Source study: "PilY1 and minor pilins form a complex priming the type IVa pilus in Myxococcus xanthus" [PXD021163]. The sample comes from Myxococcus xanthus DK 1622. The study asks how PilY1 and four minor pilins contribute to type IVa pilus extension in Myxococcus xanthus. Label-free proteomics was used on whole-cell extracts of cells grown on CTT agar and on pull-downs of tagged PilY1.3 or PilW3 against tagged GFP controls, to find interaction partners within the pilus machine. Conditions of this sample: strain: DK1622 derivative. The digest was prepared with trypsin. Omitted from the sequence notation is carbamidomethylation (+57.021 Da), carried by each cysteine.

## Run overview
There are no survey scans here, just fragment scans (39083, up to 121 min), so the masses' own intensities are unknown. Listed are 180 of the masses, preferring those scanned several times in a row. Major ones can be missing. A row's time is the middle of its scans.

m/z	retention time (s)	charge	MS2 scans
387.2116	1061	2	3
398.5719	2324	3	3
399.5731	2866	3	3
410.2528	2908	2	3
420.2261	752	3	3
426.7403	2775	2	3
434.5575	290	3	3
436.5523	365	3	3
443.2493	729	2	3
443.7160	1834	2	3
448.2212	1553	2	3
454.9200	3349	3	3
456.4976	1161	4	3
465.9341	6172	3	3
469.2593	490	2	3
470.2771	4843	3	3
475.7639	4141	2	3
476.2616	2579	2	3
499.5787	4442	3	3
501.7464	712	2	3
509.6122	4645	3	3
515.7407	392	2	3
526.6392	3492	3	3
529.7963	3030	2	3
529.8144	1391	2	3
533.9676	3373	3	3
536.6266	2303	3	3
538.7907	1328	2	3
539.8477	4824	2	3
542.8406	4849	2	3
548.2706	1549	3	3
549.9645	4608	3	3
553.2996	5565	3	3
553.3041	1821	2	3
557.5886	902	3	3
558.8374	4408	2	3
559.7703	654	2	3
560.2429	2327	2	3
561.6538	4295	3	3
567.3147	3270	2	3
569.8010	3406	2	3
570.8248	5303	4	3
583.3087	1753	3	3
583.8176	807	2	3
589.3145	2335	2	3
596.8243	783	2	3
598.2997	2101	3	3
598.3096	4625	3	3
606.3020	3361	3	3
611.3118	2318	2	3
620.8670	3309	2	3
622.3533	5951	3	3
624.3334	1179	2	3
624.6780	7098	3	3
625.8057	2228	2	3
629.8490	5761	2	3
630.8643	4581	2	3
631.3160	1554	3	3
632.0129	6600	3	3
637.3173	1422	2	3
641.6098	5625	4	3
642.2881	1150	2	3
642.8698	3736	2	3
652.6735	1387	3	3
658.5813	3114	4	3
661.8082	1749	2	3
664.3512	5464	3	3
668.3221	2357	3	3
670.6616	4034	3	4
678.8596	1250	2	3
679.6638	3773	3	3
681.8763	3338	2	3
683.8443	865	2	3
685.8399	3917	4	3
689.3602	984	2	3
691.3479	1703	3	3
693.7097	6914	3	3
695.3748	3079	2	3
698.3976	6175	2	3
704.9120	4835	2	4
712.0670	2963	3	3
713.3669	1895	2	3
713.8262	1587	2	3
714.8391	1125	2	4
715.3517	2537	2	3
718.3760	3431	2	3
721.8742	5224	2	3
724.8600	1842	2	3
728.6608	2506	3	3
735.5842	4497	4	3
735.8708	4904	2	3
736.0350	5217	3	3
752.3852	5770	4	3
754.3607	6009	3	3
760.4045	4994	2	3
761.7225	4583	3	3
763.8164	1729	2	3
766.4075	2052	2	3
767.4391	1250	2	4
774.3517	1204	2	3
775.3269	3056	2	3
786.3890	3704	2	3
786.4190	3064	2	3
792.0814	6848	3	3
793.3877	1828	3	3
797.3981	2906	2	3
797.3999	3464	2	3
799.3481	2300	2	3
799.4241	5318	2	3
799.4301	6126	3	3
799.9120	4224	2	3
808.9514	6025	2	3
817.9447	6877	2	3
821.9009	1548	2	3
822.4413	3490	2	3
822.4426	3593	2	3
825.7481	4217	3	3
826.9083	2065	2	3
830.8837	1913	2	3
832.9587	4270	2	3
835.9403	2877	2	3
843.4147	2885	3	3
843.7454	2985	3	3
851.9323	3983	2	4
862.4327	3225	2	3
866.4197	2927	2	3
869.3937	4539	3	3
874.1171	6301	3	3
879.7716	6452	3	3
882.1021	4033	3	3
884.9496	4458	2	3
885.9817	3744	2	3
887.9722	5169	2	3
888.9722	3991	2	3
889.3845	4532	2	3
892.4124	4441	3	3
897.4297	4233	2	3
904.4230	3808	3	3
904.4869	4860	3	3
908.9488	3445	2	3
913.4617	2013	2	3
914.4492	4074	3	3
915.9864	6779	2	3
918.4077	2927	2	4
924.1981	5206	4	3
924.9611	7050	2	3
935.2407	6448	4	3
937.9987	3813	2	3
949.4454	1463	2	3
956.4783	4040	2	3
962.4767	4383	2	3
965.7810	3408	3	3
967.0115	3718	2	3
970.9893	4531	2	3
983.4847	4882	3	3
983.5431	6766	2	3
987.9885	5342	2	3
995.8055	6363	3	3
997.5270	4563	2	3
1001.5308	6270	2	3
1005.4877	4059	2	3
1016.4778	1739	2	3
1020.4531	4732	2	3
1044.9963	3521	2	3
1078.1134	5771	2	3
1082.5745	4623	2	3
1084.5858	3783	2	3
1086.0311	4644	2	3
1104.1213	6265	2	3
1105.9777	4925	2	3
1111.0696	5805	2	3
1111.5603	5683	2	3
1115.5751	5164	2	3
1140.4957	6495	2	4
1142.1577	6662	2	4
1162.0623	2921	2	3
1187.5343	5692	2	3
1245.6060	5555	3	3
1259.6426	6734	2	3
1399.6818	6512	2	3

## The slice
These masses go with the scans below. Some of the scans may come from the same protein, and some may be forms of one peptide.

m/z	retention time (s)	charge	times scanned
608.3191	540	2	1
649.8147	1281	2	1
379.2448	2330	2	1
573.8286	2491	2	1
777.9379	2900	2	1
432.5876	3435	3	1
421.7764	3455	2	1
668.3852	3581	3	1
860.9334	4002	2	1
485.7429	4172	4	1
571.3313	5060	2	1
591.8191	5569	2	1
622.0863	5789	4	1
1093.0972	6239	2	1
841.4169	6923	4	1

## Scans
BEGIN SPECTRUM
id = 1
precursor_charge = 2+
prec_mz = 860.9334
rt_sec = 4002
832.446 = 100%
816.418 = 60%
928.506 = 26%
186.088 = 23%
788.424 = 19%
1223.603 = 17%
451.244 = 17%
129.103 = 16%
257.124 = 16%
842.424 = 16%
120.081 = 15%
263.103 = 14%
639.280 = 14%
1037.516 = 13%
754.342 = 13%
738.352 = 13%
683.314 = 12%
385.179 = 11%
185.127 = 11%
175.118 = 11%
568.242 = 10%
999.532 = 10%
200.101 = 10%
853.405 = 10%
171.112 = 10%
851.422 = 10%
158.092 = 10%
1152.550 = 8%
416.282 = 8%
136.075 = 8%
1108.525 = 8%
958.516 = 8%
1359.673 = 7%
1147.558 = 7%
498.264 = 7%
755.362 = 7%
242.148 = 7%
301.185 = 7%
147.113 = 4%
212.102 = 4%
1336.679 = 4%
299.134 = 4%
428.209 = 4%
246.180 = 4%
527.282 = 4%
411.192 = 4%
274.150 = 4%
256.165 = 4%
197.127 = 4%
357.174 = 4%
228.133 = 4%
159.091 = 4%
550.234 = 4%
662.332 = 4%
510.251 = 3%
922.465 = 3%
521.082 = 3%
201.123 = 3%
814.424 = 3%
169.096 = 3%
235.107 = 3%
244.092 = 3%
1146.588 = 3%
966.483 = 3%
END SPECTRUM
Peak identities: 411.192 -> y4; 683.314 -> y7 +GNT; 754.342 -> y8 +A; 853.405 -> y9 +V; 966.483 -> y10 +L; 1037.516 -> y11 +A; 1152.550 -> y12 +D; 1223.603 -> y13 +A; 1336.679 -> y14 +L; 186.088 -> b2 +NA; 257.124 -> b3 +A; 385.179 -> b4 +Q; 498.264 -> b5 +L; 755.362 -> b8 +ADA; 169.096 -> y2-18; 738.352 -> b8-17; 851.422 -> b9-17; 158.092 -> a2; 228.133 -> int(VAG); 428.209 -> int(QLAD)
Top candidate: NAAQLADALVAGNTSHAP
Estimated probability: 99%

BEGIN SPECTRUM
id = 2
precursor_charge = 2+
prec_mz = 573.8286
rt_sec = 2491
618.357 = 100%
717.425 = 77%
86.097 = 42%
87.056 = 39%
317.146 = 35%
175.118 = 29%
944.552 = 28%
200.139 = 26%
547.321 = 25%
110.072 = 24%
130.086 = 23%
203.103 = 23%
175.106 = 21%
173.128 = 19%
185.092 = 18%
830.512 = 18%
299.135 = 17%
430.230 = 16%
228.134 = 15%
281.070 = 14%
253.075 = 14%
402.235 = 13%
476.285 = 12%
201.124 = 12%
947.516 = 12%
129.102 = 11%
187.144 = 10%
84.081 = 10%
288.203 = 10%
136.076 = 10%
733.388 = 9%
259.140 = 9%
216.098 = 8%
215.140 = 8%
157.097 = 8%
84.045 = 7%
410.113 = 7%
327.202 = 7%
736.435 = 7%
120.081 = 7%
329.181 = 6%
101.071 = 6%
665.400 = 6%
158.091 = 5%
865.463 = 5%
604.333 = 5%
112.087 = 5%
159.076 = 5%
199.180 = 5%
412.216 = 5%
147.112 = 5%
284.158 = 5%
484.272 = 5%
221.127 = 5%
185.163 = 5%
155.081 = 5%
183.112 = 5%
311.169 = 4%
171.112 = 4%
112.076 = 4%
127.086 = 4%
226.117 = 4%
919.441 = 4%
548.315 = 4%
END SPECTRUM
Peak identities: 175.118 -> y1 +R; 476.285 -> y4 +SIT; 547.321 -> y5 +A; 618.357 -> y6 +A; 717.425 -> y7 +V; 830.512 -> y8 +L; 944.552 -> y9 +N; 203.103 -> b2 +TT; 317.146 -> b3 +N; 430.230 -> b4 +L; 158.091 -> y1-17; 259.140 -> y2-17; 185.092 -> b2-18; 299.135 -> b3-18; 412.216 -> b4-18; 175.106 -> a2; 402.235 -> a4; 159.076 -> int(AS); 171.112 -> int(VA); 173.128 -> int(SI-28); 183.112 -> int(SI-18); 187.144 -> int(IT-28); 200.139 -> int(NL-28); 201.124 -> int(SI); 215.140 -> int(IT); 216.098 -> int(TN); 228.134 -> int(NL); 311.169 -> int(TNL-18); 327.202 -> int(NLV); 329.181 -> int(TNL); 86.097 -> imm L/I; 87.056 -> imm N; 112.087 -> imm R-17
Top candidate: TTNLVAASITR
Estimated probability: 99%

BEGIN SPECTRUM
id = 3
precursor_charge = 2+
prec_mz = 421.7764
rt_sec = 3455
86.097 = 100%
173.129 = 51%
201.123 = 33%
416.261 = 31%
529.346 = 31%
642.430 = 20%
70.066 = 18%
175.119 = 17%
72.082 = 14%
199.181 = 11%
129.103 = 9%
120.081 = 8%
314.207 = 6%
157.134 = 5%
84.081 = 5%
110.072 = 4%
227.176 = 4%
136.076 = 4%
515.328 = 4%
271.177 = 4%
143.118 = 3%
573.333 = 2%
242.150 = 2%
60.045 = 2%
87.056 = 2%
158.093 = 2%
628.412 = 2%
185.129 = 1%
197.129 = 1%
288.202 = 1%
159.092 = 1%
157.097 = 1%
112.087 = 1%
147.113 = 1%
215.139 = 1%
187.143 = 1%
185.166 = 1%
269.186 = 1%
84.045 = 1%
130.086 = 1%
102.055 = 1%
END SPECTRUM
Peak identities: 175.119 -> y1 +R; 288.202 -> y2 +I; 416.261 -> y4 +GA; 529.346 -> y5 +L; 642.430 -> y6 +I; 201.123 -> b2 +SL; 314.207 -> b3 +I; 158.093 -> y1-17; 271.177 -> y2-17; 60.045 -> a1; 173.129 -> a2; 157.134 -> int(AI-28); 185.129 -> int(AI); 199.181 -> int(LI-28); 227.176 -> int(LI); 242.150 -> int(LGA); 86.097 -> imm L/I; 112.087 -> imm R-17
Top candidate: SLILGAIR
Estimated probability: 99%

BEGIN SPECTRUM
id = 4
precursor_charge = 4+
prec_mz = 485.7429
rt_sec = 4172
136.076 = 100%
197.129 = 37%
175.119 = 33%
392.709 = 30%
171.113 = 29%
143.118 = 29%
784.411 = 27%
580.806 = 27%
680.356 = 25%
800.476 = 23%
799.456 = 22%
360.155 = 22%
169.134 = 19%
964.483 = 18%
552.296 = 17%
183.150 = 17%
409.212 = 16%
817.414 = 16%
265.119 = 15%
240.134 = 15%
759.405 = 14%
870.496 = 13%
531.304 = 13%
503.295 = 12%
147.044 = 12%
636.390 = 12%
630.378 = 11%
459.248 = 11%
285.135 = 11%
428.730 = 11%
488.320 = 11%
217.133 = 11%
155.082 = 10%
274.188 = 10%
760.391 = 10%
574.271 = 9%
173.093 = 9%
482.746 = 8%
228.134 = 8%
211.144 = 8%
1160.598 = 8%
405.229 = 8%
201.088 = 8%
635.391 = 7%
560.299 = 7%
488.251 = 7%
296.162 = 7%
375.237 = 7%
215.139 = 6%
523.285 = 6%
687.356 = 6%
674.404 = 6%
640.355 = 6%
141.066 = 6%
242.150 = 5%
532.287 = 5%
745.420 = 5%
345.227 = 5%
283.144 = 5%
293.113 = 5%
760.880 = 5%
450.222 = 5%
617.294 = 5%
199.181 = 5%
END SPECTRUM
Peak identities: 175.119 -> y1 +R; 274.188 -> y2 +V; 405.229 -> y3 +M; 552.296 -> y4 +F; 680.356 -> y5 +Q; 817.414 -> y6 +H; 409.212 -> y6^2; 964.483 -> y7 +F; 482.746 -> y7^2; 1160.598 -> y9 +PV; 580.806 -> y9^2; 293.113 -> b2 +YE; 265.119 -> a2; 360.155 -> int(PFD); 488.251 -> int(KPFD); 136.076 -> imm Y
Top candidate: YEKPFDPVFHQFMVR
Estimated probability: 99%
Probably co-isolated: VAGLVWGLR, charge 2, m/z 485.80; its peaks: 171.113 -> b2; 228.134 -> b3; 345.227 -> y3; 531.304 -> y4; 800.476 -> y7

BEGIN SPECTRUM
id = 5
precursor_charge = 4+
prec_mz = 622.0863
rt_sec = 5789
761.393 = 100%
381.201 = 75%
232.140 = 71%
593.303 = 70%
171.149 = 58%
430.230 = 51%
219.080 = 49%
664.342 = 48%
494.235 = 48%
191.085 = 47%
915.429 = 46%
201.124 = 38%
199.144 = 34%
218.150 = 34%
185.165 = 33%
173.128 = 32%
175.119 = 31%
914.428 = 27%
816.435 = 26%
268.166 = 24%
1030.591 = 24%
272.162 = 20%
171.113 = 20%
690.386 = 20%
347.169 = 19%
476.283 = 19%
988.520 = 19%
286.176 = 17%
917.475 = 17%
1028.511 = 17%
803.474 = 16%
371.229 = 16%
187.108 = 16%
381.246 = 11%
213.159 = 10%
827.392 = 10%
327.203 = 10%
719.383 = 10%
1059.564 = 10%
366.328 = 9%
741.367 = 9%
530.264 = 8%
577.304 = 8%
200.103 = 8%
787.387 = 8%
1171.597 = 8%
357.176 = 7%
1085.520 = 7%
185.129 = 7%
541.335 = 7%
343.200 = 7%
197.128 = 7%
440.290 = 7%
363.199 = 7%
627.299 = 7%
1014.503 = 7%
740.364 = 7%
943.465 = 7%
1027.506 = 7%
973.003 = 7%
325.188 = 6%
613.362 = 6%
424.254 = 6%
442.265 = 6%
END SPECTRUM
Peak identities: 175.119 -> y1 +R; 232.140 -> y2 +G; 347.169 -> y3 +D; 494.235 -> y4 +F; 593.303 -> y5 +V; 664.342 -> y6 +A; 761.393 -> y7 +P; 381.201 -> y7^2; 988.520 -> y10 +AGV; 1059.564 -> y11 +A; 973.003 -> y20^2; 199.144 -> b2 +VV; 286.176 -> b3 +S; 541.335 -> b6 +LAA; 268.166 -> b3-18; 381.246 -> b4-18; 171.149 -> a2; 171.113 -> int(GL); 173.128 -> int(SL-28); 185.129 -> int(LA); 187.108 -> int(VS); 197.128 -> int(VP); 200.103 -> int(AAG); 201.124 -> int(SL); 272.162 -> int(SLA); 325.188 -> int(AGVP); 343.200 -> int(SLAA); 371.229 -> int(VSLA); 530.264 -> int(PAVFD)
Top candidate: VVSLAAGLASATFTHAAGVPAVFDGR
Estimated probability: 99%

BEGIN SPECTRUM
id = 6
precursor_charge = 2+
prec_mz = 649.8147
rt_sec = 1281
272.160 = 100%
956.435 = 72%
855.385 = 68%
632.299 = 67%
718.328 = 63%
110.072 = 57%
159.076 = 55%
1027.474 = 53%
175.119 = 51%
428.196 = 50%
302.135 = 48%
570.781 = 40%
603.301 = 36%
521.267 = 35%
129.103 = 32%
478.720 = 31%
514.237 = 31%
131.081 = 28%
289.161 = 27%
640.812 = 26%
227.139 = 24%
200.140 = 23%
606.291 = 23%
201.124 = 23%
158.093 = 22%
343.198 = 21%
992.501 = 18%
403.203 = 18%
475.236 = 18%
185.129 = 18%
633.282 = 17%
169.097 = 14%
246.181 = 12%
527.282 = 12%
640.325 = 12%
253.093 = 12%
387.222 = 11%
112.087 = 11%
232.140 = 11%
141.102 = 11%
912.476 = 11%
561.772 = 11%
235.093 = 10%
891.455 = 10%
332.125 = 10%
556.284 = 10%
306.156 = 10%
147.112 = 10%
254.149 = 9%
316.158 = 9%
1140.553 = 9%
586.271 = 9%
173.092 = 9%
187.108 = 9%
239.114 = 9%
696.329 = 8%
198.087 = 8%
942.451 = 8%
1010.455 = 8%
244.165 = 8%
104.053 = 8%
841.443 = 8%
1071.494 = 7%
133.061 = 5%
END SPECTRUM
Peak identities: 175.119 -> y1 +R; 232.140 -> y2 +G; 289.161 -> y3 +G; 475.236 -> y4 +W; 603.301 -> y5 +Q; 718.328 -> y6 +D; 855.385 -> y7 +H; 428.196 -> y7^2; 956.435 -> y8 +T; 478.720 -> y8^2; 1027.474 -> y9 +A; 514.237 -> y9^2; 1140.553 -> y10 +L; 570.781 -> y10^2; 606.291 -> y11^2 +A; 159.076 -> b2 +SA; 272.160 -> b3 +L; 343.198 -> b4 +A; 696.329 -> b7 +THD; 158.093 -> y1-17; 586.271 -> y5-17; 561.772 -> y10-18^2; 254.149 -> b3-18; 131.081 -> a2; 244.165 -> a3; 640.812 -> precursor-18^2; 173.092 -> int(AT); 185.129 -> int(AL); 239.114 -> int(TH); 253.093 -> int(HD); 110.072 -> imm H; 112.087 -> imm R-17
Top candidate: SALATHDQWGGR
Estimated probability: 99%

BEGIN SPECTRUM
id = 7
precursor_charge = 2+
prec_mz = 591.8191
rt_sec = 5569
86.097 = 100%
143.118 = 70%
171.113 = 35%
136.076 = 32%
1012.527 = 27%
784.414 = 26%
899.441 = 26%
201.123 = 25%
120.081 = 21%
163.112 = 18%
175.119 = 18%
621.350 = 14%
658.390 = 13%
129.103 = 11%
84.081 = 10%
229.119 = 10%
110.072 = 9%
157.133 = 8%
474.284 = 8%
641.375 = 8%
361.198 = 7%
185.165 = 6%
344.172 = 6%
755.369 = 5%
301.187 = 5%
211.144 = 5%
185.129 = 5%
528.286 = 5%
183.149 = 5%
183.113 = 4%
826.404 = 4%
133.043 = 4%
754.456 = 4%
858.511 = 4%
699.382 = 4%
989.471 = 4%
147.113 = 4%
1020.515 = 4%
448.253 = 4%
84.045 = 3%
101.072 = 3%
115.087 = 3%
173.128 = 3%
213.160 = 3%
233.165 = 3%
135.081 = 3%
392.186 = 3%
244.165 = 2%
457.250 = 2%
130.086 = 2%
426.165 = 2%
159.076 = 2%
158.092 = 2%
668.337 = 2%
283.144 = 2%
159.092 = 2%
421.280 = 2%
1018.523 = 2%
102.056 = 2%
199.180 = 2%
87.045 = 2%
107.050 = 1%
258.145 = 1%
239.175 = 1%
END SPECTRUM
Peak identities: 175.119 -> y1 +R; 361.198 -> y2 +W; 474.284 -> y3 +I; 621.350 -> y4 +F; 784.414 -> y5 +Y; 899.441 -> y6 +D; 1012.527 -> y7 +L; 171.113 -> b2 +AV; 158.092 -> y1-17; 344.172 -> y2-17; 143.118 -> a2; 185.165 -> int(VL-28); 213.160 -> int(VL); 426.165 -> int(DYF); 86.097 -> imm L/I; 120.081 -> imm F; 136.076 -> imm Y; 159.092 -> imm W
Top candidate: AVLDYFIWR
Estimated probability: 50%
Lower-ranked matches: AVLDYFLWR [50%]
Probably co-isolated: DLSAVDALYASGYFGPK, charge 3, m/z 591.96; its peaks: 147.113 -> y1; 229.119 -> b2; 244.165 -> y2; 301.187 -> y3; 448.253 -> y4; 668.337 -> y6; 755.369 -> y7; 826.404 -> y8; 989.471 -> y9

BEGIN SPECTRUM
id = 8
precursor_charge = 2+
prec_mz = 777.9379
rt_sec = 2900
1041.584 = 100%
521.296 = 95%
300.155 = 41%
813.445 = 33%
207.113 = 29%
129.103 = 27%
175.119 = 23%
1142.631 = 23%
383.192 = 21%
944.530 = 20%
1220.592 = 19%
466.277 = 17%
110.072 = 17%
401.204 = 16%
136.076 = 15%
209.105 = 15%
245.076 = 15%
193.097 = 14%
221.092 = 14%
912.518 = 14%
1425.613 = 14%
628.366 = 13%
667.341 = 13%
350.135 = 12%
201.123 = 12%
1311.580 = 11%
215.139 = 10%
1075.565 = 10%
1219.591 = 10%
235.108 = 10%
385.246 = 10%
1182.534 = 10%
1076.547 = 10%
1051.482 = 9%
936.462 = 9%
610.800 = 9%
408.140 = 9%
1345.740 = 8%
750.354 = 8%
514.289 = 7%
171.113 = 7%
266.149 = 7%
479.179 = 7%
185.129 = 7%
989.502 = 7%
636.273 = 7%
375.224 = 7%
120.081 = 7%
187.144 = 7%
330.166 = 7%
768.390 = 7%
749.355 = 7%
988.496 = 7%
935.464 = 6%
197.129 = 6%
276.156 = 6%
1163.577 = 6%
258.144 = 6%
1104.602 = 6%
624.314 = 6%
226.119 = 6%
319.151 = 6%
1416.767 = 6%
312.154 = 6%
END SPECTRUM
Peak identities: 175.119 -> y1 +R; 466.277 -> y4 +PPP; 944.530 -> y10; 1041.584 -> y11 +P; 521.296 -> y11^2; 1142.631 -> y12 +T; 628.366 -> y13^2 +I; 185.129 -> b2 +IA; 300.155 -> b3 +D; 514.289 -> b5 +IT; 266.149 -> int(PPA); 312.154 -> int(DIT-18); 330.166 -> int(DIT); 401.204 -> int(ADIT)
Top candidate: IADITPPAPAAAPPPR
Estimated probability: 90%

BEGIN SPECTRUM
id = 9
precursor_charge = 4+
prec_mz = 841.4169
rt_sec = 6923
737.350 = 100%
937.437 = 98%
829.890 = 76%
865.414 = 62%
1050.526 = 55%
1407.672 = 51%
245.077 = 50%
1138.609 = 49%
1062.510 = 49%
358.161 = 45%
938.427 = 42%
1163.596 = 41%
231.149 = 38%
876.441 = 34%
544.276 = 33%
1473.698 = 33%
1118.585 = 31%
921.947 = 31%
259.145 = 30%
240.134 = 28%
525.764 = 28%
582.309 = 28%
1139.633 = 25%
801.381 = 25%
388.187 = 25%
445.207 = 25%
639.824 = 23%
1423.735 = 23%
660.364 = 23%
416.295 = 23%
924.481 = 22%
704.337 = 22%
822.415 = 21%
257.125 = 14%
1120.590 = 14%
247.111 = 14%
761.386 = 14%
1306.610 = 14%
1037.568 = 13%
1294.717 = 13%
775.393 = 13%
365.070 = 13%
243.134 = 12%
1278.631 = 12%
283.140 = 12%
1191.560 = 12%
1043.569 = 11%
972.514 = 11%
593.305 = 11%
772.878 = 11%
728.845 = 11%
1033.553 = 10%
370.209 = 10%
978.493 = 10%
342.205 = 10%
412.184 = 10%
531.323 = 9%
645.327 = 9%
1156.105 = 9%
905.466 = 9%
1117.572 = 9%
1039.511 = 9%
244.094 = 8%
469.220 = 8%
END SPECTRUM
Peak identities: 416.295 -> y3 +LKR; 531.323 -> y4 +D; 660.364 -> y5 +E; 775.393 -> y6 +D; 876.441 -> y7 +T; 1062.510 -> y8 +W; 1191.560 -> y9 +E; 1473.698 -> y12 +PAN; 737.350 -> y12^2; 772.878 -> y13^2 +A; 801.381 -> y14^2 +G; 829.890 -> y15^2 +G; 865.414 -> y16^2 +A; 921.947 -> y17^2 +L; 978.493 -> y18^2 +I; 240.134 -> b3 +APA; 593.305 -> b8; 822.415 -> b11 +SAA; 937.437 -> b12 +D; 1050.526 -> b13 +I; 1163.596 -> b14 +L; 1278.631 -> b15 +D; 1407.672 -> b16 +E; 728.845 -> y12-17^2; 243.134 -> int(EI); 244.094 -> int(NE); 245.077 -> int(DE); 257.125 -> int(GAGA); 283.140 -> int(PAN); 358.161 -> int(LDE); 412.184 -> int(PANE)
Top candidate: APAPGAGASAADILDEILAGGAPANEWTDEDLKR
Estimated probability: 98%

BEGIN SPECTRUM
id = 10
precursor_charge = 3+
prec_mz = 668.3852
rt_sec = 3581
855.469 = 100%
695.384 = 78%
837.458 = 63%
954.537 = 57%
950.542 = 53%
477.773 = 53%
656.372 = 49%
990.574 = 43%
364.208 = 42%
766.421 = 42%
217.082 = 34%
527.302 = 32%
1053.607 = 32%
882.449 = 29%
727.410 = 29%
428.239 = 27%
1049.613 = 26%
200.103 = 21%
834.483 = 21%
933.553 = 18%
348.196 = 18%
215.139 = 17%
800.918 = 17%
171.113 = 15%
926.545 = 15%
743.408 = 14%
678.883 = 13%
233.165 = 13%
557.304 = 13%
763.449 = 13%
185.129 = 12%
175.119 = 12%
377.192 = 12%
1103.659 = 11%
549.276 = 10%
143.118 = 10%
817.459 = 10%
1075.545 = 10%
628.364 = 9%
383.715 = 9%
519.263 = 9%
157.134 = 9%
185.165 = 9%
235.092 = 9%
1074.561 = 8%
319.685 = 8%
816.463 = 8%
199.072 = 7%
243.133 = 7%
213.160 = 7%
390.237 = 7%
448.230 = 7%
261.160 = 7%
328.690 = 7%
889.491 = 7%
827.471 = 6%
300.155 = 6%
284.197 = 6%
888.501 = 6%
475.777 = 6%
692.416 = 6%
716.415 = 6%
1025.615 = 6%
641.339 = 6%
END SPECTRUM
Peak identities: 390.237 -> y4; 695.384 -> y7 +PAH; 348.196 -> y7^2; 766.421 -> y8 +A; 383.715 -> y8^2; 837.458 -> y9 +A; 950.542 -> y10 +L; 475.777 -> y10^2; 1049.613 -> y11 +V; 888.501 -> y18^2; 557.304 -> b5; 656.372 -> b6 +V; 328.690 -> b6^2; 727.410 -> b7 +A; 364.208 -> b7^2; 855.469 -> b8 +Q; 428.239 -> b8^2; 954.537 -> b9 +V; 477.773 -> b9^2; 1053.607 -> b10 +V; 319.685 -> b6-18^2; 827.471 -> a8; 926.545 -> a9; 1025.615 -> a10; 143.118 -> int(VA-28); 157.134 -> int(LA-28); 171.113 -> int(VA); 185.129 -> int(LA); 185.165 -> int(VL-28); 200.103 -> int(AQ); 213.160 -> int(VL); 215.139 -> int(EL-28); 243.133 -> int(EL); 284.197 -> int(VLA); 377.192 -> int(APAH); 549.276 -> int(PAHATA)
Top candidate: RAELSVAQVVLAAPAHATAK
Estimated probability: 99%

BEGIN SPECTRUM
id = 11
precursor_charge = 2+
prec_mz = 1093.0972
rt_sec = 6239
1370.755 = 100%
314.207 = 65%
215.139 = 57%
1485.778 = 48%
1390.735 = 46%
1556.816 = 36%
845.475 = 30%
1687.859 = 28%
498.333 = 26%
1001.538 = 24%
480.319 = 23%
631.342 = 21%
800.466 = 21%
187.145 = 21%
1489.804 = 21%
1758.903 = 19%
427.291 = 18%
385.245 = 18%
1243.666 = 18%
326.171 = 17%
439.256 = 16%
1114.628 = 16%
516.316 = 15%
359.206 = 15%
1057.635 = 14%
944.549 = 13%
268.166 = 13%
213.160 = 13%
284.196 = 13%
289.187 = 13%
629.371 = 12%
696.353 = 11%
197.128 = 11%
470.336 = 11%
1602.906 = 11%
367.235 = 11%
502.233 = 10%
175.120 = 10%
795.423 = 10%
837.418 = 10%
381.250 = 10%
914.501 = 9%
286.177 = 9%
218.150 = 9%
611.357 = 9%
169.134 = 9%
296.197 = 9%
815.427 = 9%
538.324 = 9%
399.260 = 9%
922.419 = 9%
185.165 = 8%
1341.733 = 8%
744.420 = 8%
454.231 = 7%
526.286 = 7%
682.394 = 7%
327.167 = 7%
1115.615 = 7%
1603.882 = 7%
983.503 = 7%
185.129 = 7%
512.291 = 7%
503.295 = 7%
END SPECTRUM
Peak identities: 218.150 -> y2 +AK; 289.187 -> y3 +A; 516.316 -> y5 +QV; 631.342 -> y6 +D; 744.420 -> y7 +L; 845.475 -> y8 +T; 944.549 -> y9 +V; 1057.635 -> y10 +L; 1370.755 -> y13 +PTD; 1485.778 -> y14 +D; 1556.816 -> y15 +A; 1687.859 -> y16 +M; 1758.903 -> y17 +A; 215.139 -> b2 +TL; 314.207 -> b3 +V; 427.291 -> b4 +L; 498.333 -> b5 +A; 629.371 -> b6 +M; 815.427 -> b8 +AD; 197.128 -> b2-18; 296.197 -> b3-18; 480.319 -> b5-18; 611.357 -> b6-18; 682.394 -> b7-18; 187.145 -> a2; 470.336 -> a5; 185.129 -> int(LA); 185.165 -> int(LV-28); 213.160 -> int(LV); 284.196 -> int(VLA); 526.286 -> int(PTDLV)
Top candidate: TLVLAMADPTDLVTLDQVAAK
Estimated probability: 99%

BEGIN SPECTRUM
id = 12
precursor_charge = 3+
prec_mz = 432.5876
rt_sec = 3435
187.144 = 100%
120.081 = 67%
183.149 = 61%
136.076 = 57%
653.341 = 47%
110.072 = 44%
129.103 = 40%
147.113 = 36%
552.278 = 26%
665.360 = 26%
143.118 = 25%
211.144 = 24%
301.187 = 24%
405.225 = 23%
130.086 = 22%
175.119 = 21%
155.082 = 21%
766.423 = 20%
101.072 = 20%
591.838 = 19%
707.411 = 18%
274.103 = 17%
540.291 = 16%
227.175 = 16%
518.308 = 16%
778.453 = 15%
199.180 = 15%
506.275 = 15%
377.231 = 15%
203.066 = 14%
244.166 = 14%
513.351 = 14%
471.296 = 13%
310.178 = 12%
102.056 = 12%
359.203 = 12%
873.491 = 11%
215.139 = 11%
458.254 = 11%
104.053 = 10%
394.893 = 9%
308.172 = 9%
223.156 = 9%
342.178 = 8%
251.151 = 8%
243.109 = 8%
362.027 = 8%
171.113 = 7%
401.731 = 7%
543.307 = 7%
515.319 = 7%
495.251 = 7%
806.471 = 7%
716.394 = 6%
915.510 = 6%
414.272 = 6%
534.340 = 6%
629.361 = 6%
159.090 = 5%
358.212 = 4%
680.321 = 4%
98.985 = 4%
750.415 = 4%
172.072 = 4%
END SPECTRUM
Peak identities: 147.113 -> y1 +K; 310.178 -> y2 +Y; 495.251 -> y4 +NA; 552.278 -> y5 +G; 665.360 -> y6 +I; 778.453 -> y7 +L; 915.510 -> y8 +H; 458.254 -> y8^2; 543.307 -> y10^2 +GL; 591.838 -> y11^2 +P; 394.893 -> y11^3; 211.144 -> b2 +LP; 518.308 -> b5 +GLH; 129.103 -> y1-18; 130.086 -> y1-17; 506.275 -> y9-17^2; 183.149 -> a2; 243.109 -> int(GNA); 308.172 -> int(GLH); 405.225 -> int(PGLH); 110.072 -> imm H; 136.076 -> imm Y
Top candidate: LPGLHLIGNAYK
Estimated probability: 99%

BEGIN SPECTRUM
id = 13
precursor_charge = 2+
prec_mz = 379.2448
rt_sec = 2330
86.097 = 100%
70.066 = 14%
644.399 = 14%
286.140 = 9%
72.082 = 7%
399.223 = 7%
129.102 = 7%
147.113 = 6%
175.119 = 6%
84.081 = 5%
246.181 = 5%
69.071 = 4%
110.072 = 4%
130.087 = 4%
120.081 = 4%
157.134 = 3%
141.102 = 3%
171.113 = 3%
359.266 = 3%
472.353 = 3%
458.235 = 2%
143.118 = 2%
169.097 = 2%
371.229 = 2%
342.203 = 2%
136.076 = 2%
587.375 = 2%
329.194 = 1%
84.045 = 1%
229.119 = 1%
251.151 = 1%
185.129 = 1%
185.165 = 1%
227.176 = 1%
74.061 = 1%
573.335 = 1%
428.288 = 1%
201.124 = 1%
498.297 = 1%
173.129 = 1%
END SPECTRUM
Peak identities: 147.113 -> y1 +K; 246.181 -> y2 +V; 359.266 -> y3 +L; 472.353 -> y4 +I; 587.375 -> y5 +D; 644.399 -> y6 +G; 171.113 -> b2 +IG; 286.140 -> b3 +D; 399.223 -> b4 +I; 129.102 -> y1-18; 130.087 -> y1-17; 143.118 -> a2; 371.229 -> a4; 201.124 -> int(DI-28); 227.176 -> int(IL); 229.119 -> int(DI); 342.203 -> int(DIL); 72.082 -> imm V; 84.081 -> imm K-17; 86.097 -> imm L/I
Top candidate: IGDILVK
Estimated probability: 99%

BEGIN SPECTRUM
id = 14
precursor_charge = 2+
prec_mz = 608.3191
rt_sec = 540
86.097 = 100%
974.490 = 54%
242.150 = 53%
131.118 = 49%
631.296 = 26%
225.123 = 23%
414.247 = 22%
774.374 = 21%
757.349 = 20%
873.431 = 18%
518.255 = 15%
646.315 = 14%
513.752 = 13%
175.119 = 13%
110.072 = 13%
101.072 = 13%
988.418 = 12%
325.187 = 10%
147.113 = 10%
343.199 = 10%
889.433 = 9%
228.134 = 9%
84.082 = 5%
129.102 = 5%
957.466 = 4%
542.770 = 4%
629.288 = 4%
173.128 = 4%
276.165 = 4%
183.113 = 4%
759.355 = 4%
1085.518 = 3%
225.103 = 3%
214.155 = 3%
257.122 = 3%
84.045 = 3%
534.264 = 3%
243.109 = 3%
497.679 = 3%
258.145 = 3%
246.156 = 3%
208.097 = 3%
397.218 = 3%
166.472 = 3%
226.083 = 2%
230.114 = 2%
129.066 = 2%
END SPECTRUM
Peak identities: 147.113 -> y1 +K; 518.255 -> y4 +NQE; 646.315 -> y5 +Q; 774.374 -> y6 +Q; 873.431 -> y7 +V; 974.490 -> y8 +T; 242.150 -> b2 +LQ; 343.199 -> b3 +T; 129.102 -> y1-18; 258.145 -> y2-18; 629.288 -> y5-17; 757.349 -> y6-17; 957.466 -> y8-17; 1085.518 -> y9-17; 542.770 -> y9-18^2; 225.123 -> b2-17; 325.187 -> b3-18; 214.155 -> a2; 228.134 -> int(VQ); 230.114 -> int(QT); 243.109 -> int(QN); 257.122 -> int(QQ); 84.045 -> imm E-18; 84.082 -> imm K-17; 86.097 -> imm L/I; 101.072 -> imm Q
Top candidate: LQTVQQNQEK
Estimated probability: 99%

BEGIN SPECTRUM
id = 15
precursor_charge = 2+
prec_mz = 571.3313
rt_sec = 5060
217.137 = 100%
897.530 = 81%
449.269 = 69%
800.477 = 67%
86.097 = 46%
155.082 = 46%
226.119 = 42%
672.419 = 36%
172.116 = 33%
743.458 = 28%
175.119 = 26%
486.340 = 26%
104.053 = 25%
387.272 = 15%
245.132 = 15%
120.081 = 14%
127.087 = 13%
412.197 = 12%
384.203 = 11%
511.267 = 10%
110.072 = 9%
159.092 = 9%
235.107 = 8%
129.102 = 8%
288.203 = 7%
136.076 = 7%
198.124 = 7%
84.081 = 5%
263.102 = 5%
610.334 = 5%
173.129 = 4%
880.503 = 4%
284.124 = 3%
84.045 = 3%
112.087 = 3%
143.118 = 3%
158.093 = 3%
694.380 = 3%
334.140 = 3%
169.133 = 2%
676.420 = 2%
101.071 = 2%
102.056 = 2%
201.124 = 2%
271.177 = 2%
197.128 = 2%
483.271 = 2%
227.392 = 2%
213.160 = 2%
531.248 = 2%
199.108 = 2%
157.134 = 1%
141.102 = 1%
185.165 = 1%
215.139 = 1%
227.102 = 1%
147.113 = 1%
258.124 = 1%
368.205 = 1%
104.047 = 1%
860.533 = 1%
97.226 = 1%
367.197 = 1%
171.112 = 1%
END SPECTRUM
Peak identities: 175.119 -> y1 +R; 288.203 -> y2 +L; 387.272 -> y3 +V; 486.340 -> y4 +V; 672.419 -> y5 +W; 743.458 -> y6 +A; 800.477 -> y7 +G; 897.530 -> y8 +P; 449.269 -> y8^2; 245.132 -> b2 +ML; 158.093 -> y1-17; 271.177 -> y2-17; 880.503 -> y8-17; 217.137 -> a2; 127.087 -> int(PG-28); 155.082 -> int(PG); 185.165 -> int(VL-28); 213.160 -> int(VL); 226.119 -> int(PGA); 258.124 -> int(AW); 412.197 -> int(PGAW); 511.267 -> int(PGAWV); 610.334 -> int(PGAWVV); 86.097 -> imm L/I; 104.053 -> imm M; 112.087 -> imm R-17; 159.092 -> imm W
Top candidate: MLPGAWVVLR
Estimated probability: 99%

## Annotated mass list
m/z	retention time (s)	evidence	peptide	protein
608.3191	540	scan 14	LQTVQQNQEK	General secretory system II protein E, N-terminal domain protein (Q1DDC3)
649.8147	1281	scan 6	SALATHDQWGGR	General secretory system II protein E, N-terminal domain protein (Q1DDC3)
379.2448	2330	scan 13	IGDILVK	General secretory system II protein E, N-terminal domain protein (Q1DDC3)
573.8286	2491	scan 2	TTNLVAASITR	prtB
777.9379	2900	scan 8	IADITPPAPAAAPPPR	General secretory system II protein E, N-terminal domain protein (Q1DDC3)
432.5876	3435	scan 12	LPGLHLIGNAYK	pgoX
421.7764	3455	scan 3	SLILGAIR	pgoX
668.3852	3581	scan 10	RAELSVAQVVLAAPAHATAK	pgoX
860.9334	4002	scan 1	NAAQLADALVAGNTSHAP	pgoX
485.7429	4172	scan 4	YEKPFDPVFHQFMVR	tRNA(His) guanylyltransferase (Q1CZS0)
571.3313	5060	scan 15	MLPGAWVVLR	tRNA(His) guanylyltransferase (Q1CZS0)
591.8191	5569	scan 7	AVLDYFIWR (I or L uncertain)	tRNA(His) guanylyltransferase (Q1CZS0)
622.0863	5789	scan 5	VVSLAAGLASATFTHAAGVPAVFDGR	tRNA(His) guanylyltransferase (Q1CZS0)
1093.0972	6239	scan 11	TLVLAMADPTDLVTLDQVAAK	General secretory system II protein E, N-terminal domain protein (Q1DDC3)
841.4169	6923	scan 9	APAPGAGASAADILDEILAGGAPANEWTDEDLKR	General secretory system II protein E, N-terminal domain protein (Q1DDC3)

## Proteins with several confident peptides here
- Scans 1, 3, 10 and 12: 4 peptides of Protoporphyrinogen oxidase (pgoX, P56601). These scans cover residues 194-201, 271-290, 433-444 and 454-471 of its 471 residues.
- Scans 4, 5, 7 and 15: 4 peptides of tRNA(His) guanylyltransferase (MXAN_5968, Q1CZS0). These scans cover residues 33-42, 56-70, 109-134 and 143-151 of its 267 residues.
- Scans 6, 8, 9, 11, 13 and 14: 6 peptides of General secretory system II protein E, N-terminal domain protein (MXAN_1090, Q1DDC3). These scans cover residues 9-15, 26-37, 102-122, 188-203 and 208-251 of its 280 residues.